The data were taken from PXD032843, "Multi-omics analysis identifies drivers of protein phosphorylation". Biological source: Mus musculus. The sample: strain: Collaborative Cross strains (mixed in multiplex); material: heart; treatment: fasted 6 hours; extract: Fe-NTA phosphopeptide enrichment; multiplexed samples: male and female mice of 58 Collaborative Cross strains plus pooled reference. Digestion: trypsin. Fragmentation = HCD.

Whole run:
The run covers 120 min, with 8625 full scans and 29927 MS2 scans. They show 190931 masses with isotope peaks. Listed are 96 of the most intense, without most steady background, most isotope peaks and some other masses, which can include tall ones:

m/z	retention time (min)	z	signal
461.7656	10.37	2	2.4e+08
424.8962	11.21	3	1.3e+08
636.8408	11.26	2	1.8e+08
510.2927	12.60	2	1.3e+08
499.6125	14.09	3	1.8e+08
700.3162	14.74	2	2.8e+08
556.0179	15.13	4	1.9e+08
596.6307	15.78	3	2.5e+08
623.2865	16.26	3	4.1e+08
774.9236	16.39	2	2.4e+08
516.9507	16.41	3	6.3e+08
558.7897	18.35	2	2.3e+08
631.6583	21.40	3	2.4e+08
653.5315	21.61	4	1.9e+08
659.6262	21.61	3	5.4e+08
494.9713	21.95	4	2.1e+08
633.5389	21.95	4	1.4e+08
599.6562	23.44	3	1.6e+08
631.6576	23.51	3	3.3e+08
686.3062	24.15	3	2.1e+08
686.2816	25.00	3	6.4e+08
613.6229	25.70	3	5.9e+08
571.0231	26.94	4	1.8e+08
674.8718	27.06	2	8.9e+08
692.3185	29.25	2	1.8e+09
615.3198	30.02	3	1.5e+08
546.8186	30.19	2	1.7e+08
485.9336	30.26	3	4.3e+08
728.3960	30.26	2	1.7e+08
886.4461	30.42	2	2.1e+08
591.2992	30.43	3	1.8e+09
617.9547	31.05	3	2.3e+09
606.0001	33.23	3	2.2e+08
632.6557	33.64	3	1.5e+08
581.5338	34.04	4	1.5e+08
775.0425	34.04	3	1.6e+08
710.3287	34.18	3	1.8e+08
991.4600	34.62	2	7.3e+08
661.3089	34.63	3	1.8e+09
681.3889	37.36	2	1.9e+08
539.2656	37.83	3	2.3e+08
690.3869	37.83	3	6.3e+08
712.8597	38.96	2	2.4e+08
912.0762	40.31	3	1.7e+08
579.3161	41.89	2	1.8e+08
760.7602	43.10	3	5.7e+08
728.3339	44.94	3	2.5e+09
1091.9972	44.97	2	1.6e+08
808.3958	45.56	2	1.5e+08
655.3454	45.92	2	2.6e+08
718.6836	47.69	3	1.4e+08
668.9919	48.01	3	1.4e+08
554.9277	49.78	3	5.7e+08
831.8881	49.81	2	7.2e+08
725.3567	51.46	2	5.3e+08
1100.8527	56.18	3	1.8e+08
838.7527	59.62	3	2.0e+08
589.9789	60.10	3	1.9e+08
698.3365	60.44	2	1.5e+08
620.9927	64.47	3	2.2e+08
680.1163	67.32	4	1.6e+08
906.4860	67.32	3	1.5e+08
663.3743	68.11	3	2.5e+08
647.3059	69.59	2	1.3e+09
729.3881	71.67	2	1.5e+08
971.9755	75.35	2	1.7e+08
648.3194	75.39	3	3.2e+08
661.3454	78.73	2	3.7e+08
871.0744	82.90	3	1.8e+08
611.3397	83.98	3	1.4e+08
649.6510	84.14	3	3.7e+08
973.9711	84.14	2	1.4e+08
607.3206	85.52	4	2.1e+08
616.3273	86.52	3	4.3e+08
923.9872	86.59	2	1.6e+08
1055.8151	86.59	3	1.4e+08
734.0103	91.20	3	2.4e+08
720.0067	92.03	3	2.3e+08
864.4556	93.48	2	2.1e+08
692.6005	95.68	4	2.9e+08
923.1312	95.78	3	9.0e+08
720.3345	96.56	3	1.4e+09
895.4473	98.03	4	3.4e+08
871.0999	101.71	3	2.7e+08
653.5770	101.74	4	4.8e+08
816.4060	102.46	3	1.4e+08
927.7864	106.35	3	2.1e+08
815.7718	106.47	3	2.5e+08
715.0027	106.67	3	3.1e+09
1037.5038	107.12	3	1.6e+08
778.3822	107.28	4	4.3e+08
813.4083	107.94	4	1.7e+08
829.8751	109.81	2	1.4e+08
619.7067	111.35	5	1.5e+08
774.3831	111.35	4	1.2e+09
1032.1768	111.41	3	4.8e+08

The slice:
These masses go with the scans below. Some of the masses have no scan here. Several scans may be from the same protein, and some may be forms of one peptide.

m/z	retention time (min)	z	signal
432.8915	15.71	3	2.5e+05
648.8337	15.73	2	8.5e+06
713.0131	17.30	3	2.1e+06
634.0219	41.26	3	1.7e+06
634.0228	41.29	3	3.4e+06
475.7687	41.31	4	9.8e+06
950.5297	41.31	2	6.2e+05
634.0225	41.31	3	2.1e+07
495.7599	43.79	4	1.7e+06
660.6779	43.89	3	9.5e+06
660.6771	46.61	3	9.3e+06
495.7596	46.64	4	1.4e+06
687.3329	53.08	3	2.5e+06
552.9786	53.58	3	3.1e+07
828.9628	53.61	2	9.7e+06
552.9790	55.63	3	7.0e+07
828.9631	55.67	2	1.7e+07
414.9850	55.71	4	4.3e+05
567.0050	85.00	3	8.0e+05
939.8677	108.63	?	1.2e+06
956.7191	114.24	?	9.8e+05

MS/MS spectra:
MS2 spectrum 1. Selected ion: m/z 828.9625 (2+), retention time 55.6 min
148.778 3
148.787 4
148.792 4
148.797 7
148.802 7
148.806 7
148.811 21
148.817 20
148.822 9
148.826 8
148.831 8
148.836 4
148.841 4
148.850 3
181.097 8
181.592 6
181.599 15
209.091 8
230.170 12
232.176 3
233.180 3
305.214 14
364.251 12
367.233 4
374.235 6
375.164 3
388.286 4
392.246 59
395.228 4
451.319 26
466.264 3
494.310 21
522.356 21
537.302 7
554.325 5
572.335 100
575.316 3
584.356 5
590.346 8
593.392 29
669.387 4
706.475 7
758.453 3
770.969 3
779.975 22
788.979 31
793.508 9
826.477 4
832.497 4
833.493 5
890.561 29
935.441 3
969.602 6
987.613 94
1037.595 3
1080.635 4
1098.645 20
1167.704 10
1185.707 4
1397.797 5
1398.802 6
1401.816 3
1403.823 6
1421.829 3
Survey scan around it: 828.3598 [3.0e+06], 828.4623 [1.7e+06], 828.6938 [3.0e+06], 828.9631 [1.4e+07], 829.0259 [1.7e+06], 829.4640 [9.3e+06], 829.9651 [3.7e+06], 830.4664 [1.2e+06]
Peak annotations:
intact tag 305.214
a_1 364.251
b_1 392.246
internal PPSI 395.228
y_1 451.319
internal PPSIA 466.264
y_7++ 494.310
y_2 522.356
internal PPSIAA 537.302
b_3-H3PO4 572.335
y_9-H3PO4++ 584.356
y_3 593.392
b_4-H3PO4 669.387
y_4 706.475
precursor-H3PO4++ 779.975
y_5 793.508
y_6 890.561
y_7-H2O 969.602
y_7 987.613
b_8-H3PO4 1037.595
y_9-H3PO4 1167.704
Interpretation: [TMTpro]-SPT[Phospho]PPSIAAK[TMTpro] (prob. 99%)

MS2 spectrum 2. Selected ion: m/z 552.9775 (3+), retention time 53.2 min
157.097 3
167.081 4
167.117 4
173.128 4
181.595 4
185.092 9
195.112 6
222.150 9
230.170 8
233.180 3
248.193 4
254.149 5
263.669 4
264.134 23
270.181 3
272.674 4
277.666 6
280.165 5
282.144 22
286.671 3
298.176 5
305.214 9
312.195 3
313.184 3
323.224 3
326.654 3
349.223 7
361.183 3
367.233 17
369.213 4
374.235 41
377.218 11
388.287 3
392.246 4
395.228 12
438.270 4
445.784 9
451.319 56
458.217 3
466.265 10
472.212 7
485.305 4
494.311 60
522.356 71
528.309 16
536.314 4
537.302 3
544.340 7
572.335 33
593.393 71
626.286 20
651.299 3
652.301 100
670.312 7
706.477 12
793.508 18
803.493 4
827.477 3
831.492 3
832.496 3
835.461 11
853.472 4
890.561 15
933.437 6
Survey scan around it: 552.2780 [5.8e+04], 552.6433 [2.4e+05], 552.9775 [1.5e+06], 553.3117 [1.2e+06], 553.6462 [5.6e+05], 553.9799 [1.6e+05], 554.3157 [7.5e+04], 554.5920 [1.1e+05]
Same neutral mass as scan 1, at another charge, but 2 min earlier. A modification may sit on another residue here, which would move the fragments between the two sites. The peaks in common include that scan's y_1, y_2, y_3, y_4, y_5, y_6 and y_7++.
Peak annotations:
internal PS-CO 157.097
internal PS-H2O 167.081
internal PP-CO 167.117
internal PS 185.092
internal PP 195.112
internal PPS-H2O 264.134
internal PSI-H2O 280.165
internal PPS 282.144
internal PSI 298.176
intact tag 305.214
internal PSIA 369.213
internal PPSI 395.228
y_6++ 445.784
y_1 451.319
internal PPSIA 466.265
b_1 472.212
y_7-H2O++ 485.305
y_7++ 494.311
y_2 522.356
internal PPSIAA 537.302
b_3-H3PO4 572.335
y_3 593.393
b_3-H2O 652.301
b_3 670.312
y_4 706.477
y_5 793.508
b_6-H3PO4 853.472
y_6 890.561
b_6-H2O 933.437
Interpretation: [TMTpro]-S[Phospho]PTPPSIAAK[TMTpro] (prob. 99%)

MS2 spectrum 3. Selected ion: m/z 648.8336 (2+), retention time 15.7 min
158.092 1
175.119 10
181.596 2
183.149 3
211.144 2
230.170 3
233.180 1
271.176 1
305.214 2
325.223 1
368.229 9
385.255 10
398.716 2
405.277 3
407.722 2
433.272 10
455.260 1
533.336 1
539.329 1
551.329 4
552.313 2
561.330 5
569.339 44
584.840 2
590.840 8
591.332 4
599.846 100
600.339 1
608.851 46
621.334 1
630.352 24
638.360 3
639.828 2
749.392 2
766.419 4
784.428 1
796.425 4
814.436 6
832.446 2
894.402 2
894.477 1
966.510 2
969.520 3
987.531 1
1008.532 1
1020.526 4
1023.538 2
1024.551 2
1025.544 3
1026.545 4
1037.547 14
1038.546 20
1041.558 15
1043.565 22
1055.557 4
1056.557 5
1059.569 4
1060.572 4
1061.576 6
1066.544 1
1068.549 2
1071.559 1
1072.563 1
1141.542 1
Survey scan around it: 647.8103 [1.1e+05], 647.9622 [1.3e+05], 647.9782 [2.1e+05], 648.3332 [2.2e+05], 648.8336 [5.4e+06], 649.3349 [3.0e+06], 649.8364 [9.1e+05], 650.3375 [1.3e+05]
Peak annotations:
y_1-NH3 158.092
y_1 175.119
internal PI-CO 183.149
internal PI 211.144
y_2-NH3 271.176
intact tag 305.214
y_3-NH3 368.229
y_3 385.255
a_1 405.277
b_1 433.272
y_4-NH3 455.260
a_2 533.336
y_5-H2O 551.329
y_5-NH3 552.313
b_2 561.330
y_5 569.339
precursor-H3PO4++ 599.846
b_3-H3PO4 630.352
y_6-H3PO4 638.360
precursor-H2O++ 639.828
y_7-H3PO4 766.419
b_5-H3PO4 814.436
b_5-H2O 894.402
Interpretation: [TMTpro]-QQS[Phospho]PSPIR (prob. 99%)

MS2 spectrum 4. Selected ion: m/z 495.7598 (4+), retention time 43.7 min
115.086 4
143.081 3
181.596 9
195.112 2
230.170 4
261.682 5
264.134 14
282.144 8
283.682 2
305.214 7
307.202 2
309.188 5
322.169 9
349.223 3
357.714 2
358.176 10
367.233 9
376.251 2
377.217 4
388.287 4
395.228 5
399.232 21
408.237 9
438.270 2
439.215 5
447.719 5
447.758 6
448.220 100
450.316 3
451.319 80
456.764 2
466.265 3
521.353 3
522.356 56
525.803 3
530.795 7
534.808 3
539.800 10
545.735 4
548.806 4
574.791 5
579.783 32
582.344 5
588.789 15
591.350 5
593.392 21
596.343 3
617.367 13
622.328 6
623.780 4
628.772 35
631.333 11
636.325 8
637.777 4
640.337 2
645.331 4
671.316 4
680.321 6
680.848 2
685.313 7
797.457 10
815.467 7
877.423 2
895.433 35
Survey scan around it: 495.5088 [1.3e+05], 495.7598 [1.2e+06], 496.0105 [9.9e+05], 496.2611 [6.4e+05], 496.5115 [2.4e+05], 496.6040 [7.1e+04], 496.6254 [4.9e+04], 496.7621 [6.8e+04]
Peak annotations:
internal AA-CO 115.086
internal AA 143.081
internal PP 195.112
y_2++ 261.682
internal PPS-H2O 264.134
internal PPS 282.144
intact tag 305.214
b_3-H3PO4++ 309.188
b_4-H3PO4++ 357.714
b_3++ 358.176
internal PPSI 395.228
b_5-H3PO4++ 448.220
y_1 451.319
internal PPSIA 466.265
y_2 522.356
b_6++ 545.735
b_8-H3PO4++ 588.789
y_3 593.392
b_3-H3PO4 617.367
b_8-H2O++ 628.772
b_8++ 637.777
b_9-H3PO4++ 645.331
b_10-H3PO4++ 680.848
b_9-H2O++ 685.313
b_5-H3PO4 895.433
Interpretation: [TMTpro]-SRS[Phospho]PT[Phospho]PPSIAAK[TMTpro] (prob. 45%); else [TMTpro]-SRS[Phospho]PTPPS[Phospho]IAAK[TMTpro] (prob. 30%); else [TMTpro]-S[Phospho]RSPT[Phospho]PPSIAAK[TMTpro] (prob. 15%); else [TMTpro]-S[Phospho]RSPTPPS[Phospho]IAAK[TMTpro] (prob. 10%)
Positional isomers that this scan does not fully resolve.

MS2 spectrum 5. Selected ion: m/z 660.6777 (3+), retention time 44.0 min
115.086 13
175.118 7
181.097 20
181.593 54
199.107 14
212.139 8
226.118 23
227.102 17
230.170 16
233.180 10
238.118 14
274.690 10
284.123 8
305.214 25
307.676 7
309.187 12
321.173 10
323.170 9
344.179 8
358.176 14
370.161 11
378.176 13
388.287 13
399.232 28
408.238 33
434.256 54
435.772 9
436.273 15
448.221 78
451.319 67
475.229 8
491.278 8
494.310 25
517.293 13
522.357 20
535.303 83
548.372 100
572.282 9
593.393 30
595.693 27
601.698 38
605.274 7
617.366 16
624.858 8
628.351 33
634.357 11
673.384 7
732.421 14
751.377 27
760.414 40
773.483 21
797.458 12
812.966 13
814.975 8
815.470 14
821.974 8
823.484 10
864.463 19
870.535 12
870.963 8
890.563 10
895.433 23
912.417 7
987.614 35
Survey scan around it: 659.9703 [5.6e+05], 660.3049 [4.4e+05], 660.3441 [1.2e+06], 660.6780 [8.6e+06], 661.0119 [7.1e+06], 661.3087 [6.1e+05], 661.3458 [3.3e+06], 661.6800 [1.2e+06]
Relative to scan 2, this peptide measures about 323.10 Da heavier. Recurring here: scan 2's y_1, y_2, y_3, y_6 and y_7++.
Peak annotations:
intact tag 305.214
b_3-H3PO4++ 309.187
b_3++ 358.176
b_5-H3PO4++ 448.221
y_1 451.319
y_7++ 494.310
y_2 522.357
y_3 593.393
b_3-H3PO4 617.366
y_6 890.563
b_5-H3PO4 895.433
y_7 987.614
Interpretation: [TMTpro]-SRS[Phospho]PT[Phospho]PPSIAAK[TMTpro] (prob. 85%); else [TMTpro]-S[Phospho]RSPT[Phospho]PPSIAAK[TMTpro] (prob. 15%)
Positional isomers that this scan does not fully resolve.

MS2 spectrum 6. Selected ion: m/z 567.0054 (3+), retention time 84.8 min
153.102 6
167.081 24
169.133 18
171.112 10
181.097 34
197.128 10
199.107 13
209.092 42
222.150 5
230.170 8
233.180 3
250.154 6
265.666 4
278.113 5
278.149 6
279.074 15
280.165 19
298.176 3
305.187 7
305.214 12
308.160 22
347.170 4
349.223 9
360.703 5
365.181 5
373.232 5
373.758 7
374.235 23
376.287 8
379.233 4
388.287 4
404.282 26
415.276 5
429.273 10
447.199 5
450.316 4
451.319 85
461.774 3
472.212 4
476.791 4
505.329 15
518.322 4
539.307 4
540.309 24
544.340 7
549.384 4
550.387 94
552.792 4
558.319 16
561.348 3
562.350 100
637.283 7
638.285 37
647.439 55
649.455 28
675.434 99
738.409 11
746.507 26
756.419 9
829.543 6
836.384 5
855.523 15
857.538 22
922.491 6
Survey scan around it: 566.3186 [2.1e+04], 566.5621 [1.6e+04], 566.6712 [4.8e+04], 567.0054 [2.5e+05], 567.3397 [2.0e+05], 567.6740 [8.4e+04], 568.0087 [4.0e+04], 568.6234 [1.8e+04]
Peak annotations:
internal PV-CO 169.133
internal GI 171.112
internal PV 197.128
internal PT[Phospho] 279.074
intact tag 305.214
y_4++ 373.758
a_1 376.287
b_1 404.282
y_5-H3PO4++ 415.276
y_1 451.319
b_2 505.329
b_3-H2O 544.340
y_2 550.387
b_3 562.350
a_4 647.439
y_3 649.455
b_4 675.434
y_4 746.507
y_5-H3PO4 829.543
b_6-H3PO4 855.523
Interpretation: [TMTpro]-VTGIPT[Phospho]PVVK[TMTpro] (prob. 99%)

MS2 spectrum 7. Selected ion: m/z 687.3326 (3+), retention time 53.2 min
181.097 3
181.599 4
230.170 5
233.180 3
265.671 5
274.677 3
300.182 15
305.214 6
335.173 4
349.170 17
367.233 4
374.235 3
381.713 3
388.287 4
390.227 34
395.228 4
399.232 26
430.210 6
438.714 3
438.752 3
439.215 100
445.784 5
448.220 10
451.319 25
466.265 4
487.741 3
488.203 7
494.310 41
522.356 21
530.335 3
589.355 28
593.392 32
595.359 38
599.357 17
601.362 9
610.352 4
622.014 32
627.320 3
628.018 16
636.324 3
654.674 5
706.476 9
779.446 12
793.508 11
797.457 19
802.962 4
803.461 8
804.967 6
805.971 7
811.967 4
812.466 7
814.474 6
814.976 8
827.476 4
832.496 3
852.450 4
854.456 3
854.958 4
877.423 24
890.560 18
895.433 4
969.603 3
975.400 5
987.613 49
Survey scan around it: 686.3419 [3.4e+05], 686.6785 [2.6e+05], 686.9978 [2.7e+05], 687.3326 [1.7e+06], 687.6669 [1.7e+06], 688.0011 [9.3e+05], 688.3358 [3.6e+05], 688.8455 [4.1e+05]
Against scan 5, this peptide measures about 79.96 Da heavier. The peaks in common include that scan's y_1, y_2, y_3, y_6, y_7 and y_7++.
Peak annotations:
b_2-H3PO4++ 265.671
intact tag 305.214
b_3-H3PO4++ 349.170
internal PPSI 395.228
y_6++ 445.784
y_1 451.319
internal PPSIA 466.265
b_5-H3PO4++ 488.203
y_7++ 494.310
y_2 522.356
b_2-H3PO4 530.335
y_3 593.392
precursor-H3PO4+++ 654.674
y_4 706.476
y_5 793.508
y_6 890.560
y_7-H2O 969.603
b_5-H3PO4 975.400
y_7 987.613
Interpretation: [TMTpro]-S[Phospho]RS[Phospho]PT[Phospho]PPSIAAK[TMTpro] (prob. 99%)

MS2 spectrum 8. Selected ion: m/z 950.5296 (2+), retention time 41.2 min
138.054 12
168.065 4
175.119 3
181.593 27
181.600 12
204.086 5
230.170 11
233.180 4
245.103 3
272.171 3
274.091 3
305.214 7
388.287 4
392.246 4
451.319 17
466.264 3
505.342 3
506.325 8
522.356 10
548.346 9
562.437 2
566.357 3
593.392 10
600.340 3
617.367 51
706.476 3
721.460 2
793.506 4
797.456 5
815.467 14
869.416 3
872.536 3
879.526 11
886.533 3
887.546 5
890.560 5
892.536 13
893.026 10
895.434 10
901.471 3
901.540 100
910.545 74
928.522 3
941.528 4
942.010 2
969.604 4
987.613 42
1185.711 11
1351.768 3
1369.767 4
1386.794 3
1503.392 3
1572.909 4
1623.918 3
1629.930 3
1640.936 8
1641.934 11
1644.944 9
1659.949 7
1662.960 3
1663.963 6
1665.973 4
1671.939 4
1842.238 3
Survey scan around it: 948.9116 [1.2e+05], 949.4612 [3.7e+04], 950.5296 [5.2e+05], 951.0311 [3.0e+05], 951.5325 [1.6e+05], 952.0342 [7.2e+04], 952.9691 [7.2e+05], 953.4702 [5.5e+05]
Relative to scan 5, the neutral mass is about 79.97 Da lighter. Recurring here: scan 5's y_1, y_2, y_3, y_6 and y_7.
Peak annotations:
intact tag 305.214
b_1 392.246
y_1 451.319
internal PPSIA 466.264
y_2 522.356
b_2 548.346
y_3 593.392
b_3-H3PO4 617.367
y_4 706.476
y_5 793.506
b_5-H3PO4 815.467
y_6 890.560
b_5-H2O 895.434
precursor-H3PO4++ 901.540
precursor-H2O++ 941.528
precursor-NH3++ 942.010
y_7-H2O 969.604
y_7 987.613
y_9 1185.711
b_11-H3PO4 1351.768
Interpretation: [TMTpro]-SRS[Phospho]PTPPSIAAK[TMTpro] (prob. 98%)

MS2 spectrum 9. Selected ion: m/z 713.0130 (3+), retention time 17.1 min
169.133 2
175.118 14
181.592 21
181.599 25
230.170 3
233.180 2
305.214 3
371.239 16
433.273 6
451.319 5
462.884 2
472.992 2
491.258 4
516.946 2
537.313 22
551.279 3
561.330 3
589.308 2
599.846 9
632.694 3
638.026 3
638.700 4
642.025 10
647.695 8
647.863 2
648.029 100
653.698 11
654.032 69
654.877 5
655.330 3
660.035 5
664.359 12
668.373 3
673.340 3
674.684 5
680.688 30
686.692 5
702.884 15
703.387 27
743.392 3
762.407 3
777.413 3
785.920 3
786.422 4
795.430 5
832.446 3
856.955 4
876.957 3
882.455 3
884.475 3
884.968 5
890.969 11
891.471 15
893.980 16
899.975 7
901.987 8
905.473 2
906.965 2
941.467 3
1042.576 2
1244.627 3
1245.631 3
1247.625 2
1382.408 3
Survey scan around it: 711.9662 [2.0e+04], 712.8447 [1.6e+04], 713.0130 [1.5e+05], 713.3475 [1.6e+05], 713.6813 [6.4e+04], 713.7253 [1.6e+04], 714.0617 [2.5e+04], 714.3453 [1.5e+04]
Against scan 3, this peptide measures about 840.36 Da heavier. Recurring here: scan 3's b_1, b_2 and y_1.
Peak annotations:
y_1 175.118
intact tag 305.214
y_3 371.239
b_1 433.273
y_5-H3PO4 537.313
b_2 561.330
b_8++ 599.846
b_9++ 668.373
b_10-H3PO4++ 702.884
b_5 832.446
b_7 1042.576
Interpretation: [TMTpro]-QQSPSPIRHS[Phospho]PS[Phospho]PVR (prob. 99%)

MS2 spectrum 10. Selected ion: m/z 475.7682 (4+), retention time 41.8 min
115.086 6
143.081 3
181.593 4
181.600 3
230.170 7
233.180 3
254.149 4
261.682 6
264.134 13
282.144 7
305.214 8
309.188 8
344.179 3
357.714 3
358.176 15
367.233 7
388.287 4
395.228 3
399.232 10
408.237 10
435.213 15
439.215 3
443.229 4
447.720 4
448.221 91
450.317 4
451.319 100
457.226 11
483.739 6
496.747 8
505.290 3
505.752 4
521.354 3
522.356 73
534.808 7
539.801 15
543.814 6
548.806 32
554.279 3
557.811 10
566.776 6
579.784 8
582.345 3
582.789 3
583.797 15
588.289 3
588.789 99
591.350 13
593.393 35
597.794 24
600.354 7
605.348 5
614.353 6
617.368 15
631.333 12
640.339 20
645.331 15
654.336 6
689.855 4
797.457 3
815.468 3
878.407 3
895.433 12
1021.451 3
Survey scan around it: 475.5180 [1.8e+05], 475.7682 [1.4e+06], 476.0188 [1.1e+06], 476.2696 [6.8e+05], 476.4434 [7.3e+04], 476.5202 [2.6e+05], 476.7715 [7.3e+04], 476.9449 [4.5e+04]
Same neutral mass as scan 8, at another charge. The peaks in common include that scan's y_1, y_2 and y_3.
Peak annotations:
internal AA-CO 115.086
internal AA 143.081
y_2++ 261.682
internal PPS-H2O 264.134
internal PPS 282.144
intact tag 305.214
b_3-H3PO4++ 309.188
b_4-H3PO4++ 357.714
b_3++ 358.176
internal PPSI 395.228
b_5-H3PO4++ 408.237
b_5-H2O++ 448.221
y_1 451.319
b_5++ 457.226
b_6-H2O++ 496.747
b_7-H3PO4++ 505.290
b_6++ 505.752
y_2 522.356
b_8-H3PO4++ 548.806
b_7++ 554.279
b_8-H2O++ 588.789
y_3 593.393
b_8++ 597.794
b_9-H3PO4++ 605.348
b_3-H3PO4 617.368
b_9-H2O++ 645.331
b_9++ 654.336
b_10++ 689.855
b_5-H3PO4 815.468
b_5-H2O 895.433
Interpretation: [TMTpro]-SRS[Phospho]PTPPSIAAK[TMTpro] (prob. 75%); else [TMTpro]-S[Phospho]RSPTPPSIAAK[TMTpro] (prob. 25%)
Positional isomers that this scan does not fully resolve.

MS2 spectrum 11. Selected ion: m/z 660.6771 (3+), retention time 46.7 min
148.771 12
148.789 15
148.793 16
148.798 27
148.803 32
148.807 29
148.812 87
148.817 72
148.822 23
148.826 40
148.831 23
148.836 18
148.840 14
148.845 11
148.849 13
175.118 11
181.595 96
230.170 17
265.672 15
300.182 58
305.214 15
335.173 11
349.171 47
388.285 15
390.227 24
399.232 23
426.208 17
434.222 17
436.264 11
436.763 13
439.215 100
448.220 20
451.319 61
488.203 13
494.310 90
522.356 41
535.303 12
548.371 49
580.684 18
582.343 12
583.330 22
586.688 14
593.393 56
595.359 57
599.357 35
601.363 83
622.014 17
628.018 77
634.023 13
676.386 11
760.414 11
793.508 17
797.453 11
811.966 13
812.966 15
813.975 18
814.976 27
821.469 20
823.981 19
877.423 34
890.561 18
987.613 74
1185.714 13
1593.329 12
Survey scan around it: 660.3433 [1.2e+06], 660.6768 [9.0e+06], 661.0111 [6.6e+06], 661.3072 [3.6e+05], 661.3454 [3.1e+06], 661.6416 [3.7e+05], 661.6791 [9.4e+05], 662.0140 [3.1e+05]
The same precursor as scan 5, but 3 min later. A modification may sit on another residue here, which would move the fragments between the two sites. Recurring here: scan 5's y_1, y_2, y_3, y_6, y_7 and y_7++.
Peak annotations:
b_2-H3PO4++ 265.672
intact tag 305.214
b_3-H3PO4++ 349.171
b_5-H3PO4++ 448.220
y_1 451.319
b_5-H2O++ 488.203
y_7++ 494.310
y_2 522.356
y_3 593.393
precursor-H3PO4+++ 628.018
y_5 793.508
y_6 890.561
y_7 987.613
y_9 1185.714
Interpretation: [TMTpro]-S[Phospho]RS[Phospho]PTPPSIAAK[TMTpro] (prob. 98%)

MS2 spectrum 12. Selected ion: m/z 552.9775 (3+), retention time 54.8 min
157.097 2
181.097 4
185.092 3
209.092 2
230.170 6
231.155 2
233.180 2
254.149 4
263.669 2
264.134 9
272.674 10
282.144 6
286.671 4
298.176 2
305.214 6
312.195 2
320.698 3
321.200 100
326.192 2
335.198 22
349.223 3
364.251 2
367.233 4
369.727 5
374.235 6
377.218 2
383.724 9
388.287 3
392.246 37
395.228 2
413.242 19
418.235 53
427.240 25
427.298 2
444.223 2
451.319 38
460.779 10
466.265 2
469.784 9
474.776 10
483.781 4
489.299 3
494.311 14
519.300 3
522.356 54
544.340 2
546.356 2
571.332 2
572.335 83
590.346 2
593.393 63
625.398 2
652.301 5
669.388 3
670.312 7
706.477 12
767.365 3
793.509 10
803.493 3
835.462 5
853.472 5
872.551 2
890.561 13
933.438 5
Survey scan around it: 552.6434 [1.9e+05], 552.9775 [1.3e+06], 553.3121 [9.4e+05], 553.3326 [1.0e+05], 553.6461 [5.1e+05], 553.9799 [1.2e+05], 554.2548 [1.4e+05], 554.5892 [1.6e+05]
Same precursor as scan 2, but 2 min later. A modification may sit on another residue here, which would move the fragments between the two sites. Recurring here: that scan's b_3, y_1, y_2, y_3, y_4, y_5, y_6 and y_7++.
Peak annotations:
internal PS-CO 157.097
internal PS 185.092
internal PPS-H2O 264.134
internal PPS 282.144
internal PSI 298.176
intact tag 305.214
a_1 364.251
b_1 392.246
internal PPSI 395.228
y_1 451.319
internal PPSIA 466.265
b_2 489.299
y_7++ 494.311
y_2 522.356
b_3-H3PO4 572.335
y_3 593.393
b_3-H2O 652.301
b_4-H3PO4 669.388
b_3 670.312
y_4 706.477
b_4 767.365
y_5 793.509
b_6-H3PO4 853.472
y_6-H2O 872.551
y_6 890.561
b_6-H2O 933.438
Interpretation: [TMTpro]-SPT[Phospho]PPSIAAK[TMTpro] (prob. 85%); else [TMTpro]-S[Phospho]PTPPSIAAK[TMTpro] (prob. 15%)
Positional isomers that this scan does not fully resolve.

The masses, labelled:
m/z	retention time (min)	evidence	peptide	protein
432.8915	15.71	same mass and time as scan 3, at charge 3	[TMTpro]-QQS[Phospho]PSPIR	Ttn
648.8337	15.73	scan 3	[TMTpro]-QQS[Phospho]PSPIR	Ttn
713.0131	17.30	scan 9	[TMTpro]-QQSPSPIRHS[Phospho]PS[Phospho]PVR	Ttn
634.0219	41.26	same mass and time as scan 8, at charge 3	[TMTpro]-SRS[Phospho]PTPPSIAAK[TMTpro]	Ttn
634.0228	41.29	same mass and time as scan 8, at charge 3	[TMTpro]-SRS[Phospho]PTPPSIAAK[TMTpro]	Ttn
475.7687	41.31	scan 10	[TMTpro]-SRS[Phospho]PTPPSIAAK[TMTpro] (site uncertain)	Ttn
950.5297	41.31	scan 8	[TMTpro]-SRS[Phospho]PTPPSIAAK[TMTpro]	Ttn
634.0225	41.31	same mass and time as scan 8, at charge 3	[TMTpro]-SRS[Phospho]PTPPSIAAK[TMTpro]	Ttn
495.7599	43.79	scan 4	[TMTpro]-SRS[Phospho]PT[Phospho]PPSIAAK[TMTpro] (site uncertain)	Ttn
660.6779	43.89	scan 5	[TMTpro]-SRS[Phospho]PT[Phospho]PPSIAAK[TMTpro] (site uncertain)	Ttn
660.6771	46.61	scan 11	[TMTpro]-S[Phospho]RS[Phospho]PTPPSIAAK[TMTpro]	Ttn
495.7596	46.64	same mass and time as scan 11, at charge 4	[TMTpro]-S[Phospho]RS[Phospho]PTPPSIAAK[TMTpro]	Ttn
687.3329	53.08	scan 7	[TMTpro]-S[Phospho]RS[Phospho]PT[Phospho]PPSIAAK[TMTpro]	Ttn
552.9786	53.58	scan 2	[TMTpro]-S[Phospho]PTPPSIAAK[TMTpro]	Ttn
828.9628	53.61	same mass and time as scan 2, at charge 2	[TMTpro]-S[Phospho]PTPPSIAAK[TMTpro]	Ttn
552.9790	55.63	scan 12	[TMTpro]-SPT[Phospho]PPSIAAK[TMTpro] (site uncertain)	Ttn
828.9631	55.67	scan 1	[TMTpro]-SPT[Phospho]PPSIAAK[TMTpro]	Ttn
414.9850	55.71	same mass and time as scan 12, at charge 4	[TMTpro]-SPT[Phospho]PPSIAAK[TMTpro] (site uncertain)	Ttn
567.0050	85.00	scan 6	[TMTpro]-VTGIPT[Phospho]PVVK[TMTpro]	Ttn
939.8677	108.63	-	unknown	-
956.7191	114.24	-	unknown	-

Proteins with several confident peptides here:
- Scans 1, 2, 3, 4, 5, 6, 7, 8, 9, 10, 11 and 12: 5 peptides of Titin (Ttn, A2ASS6). These scans cover residues 127-136, 262-273 and 279-293 of its 35213 residues.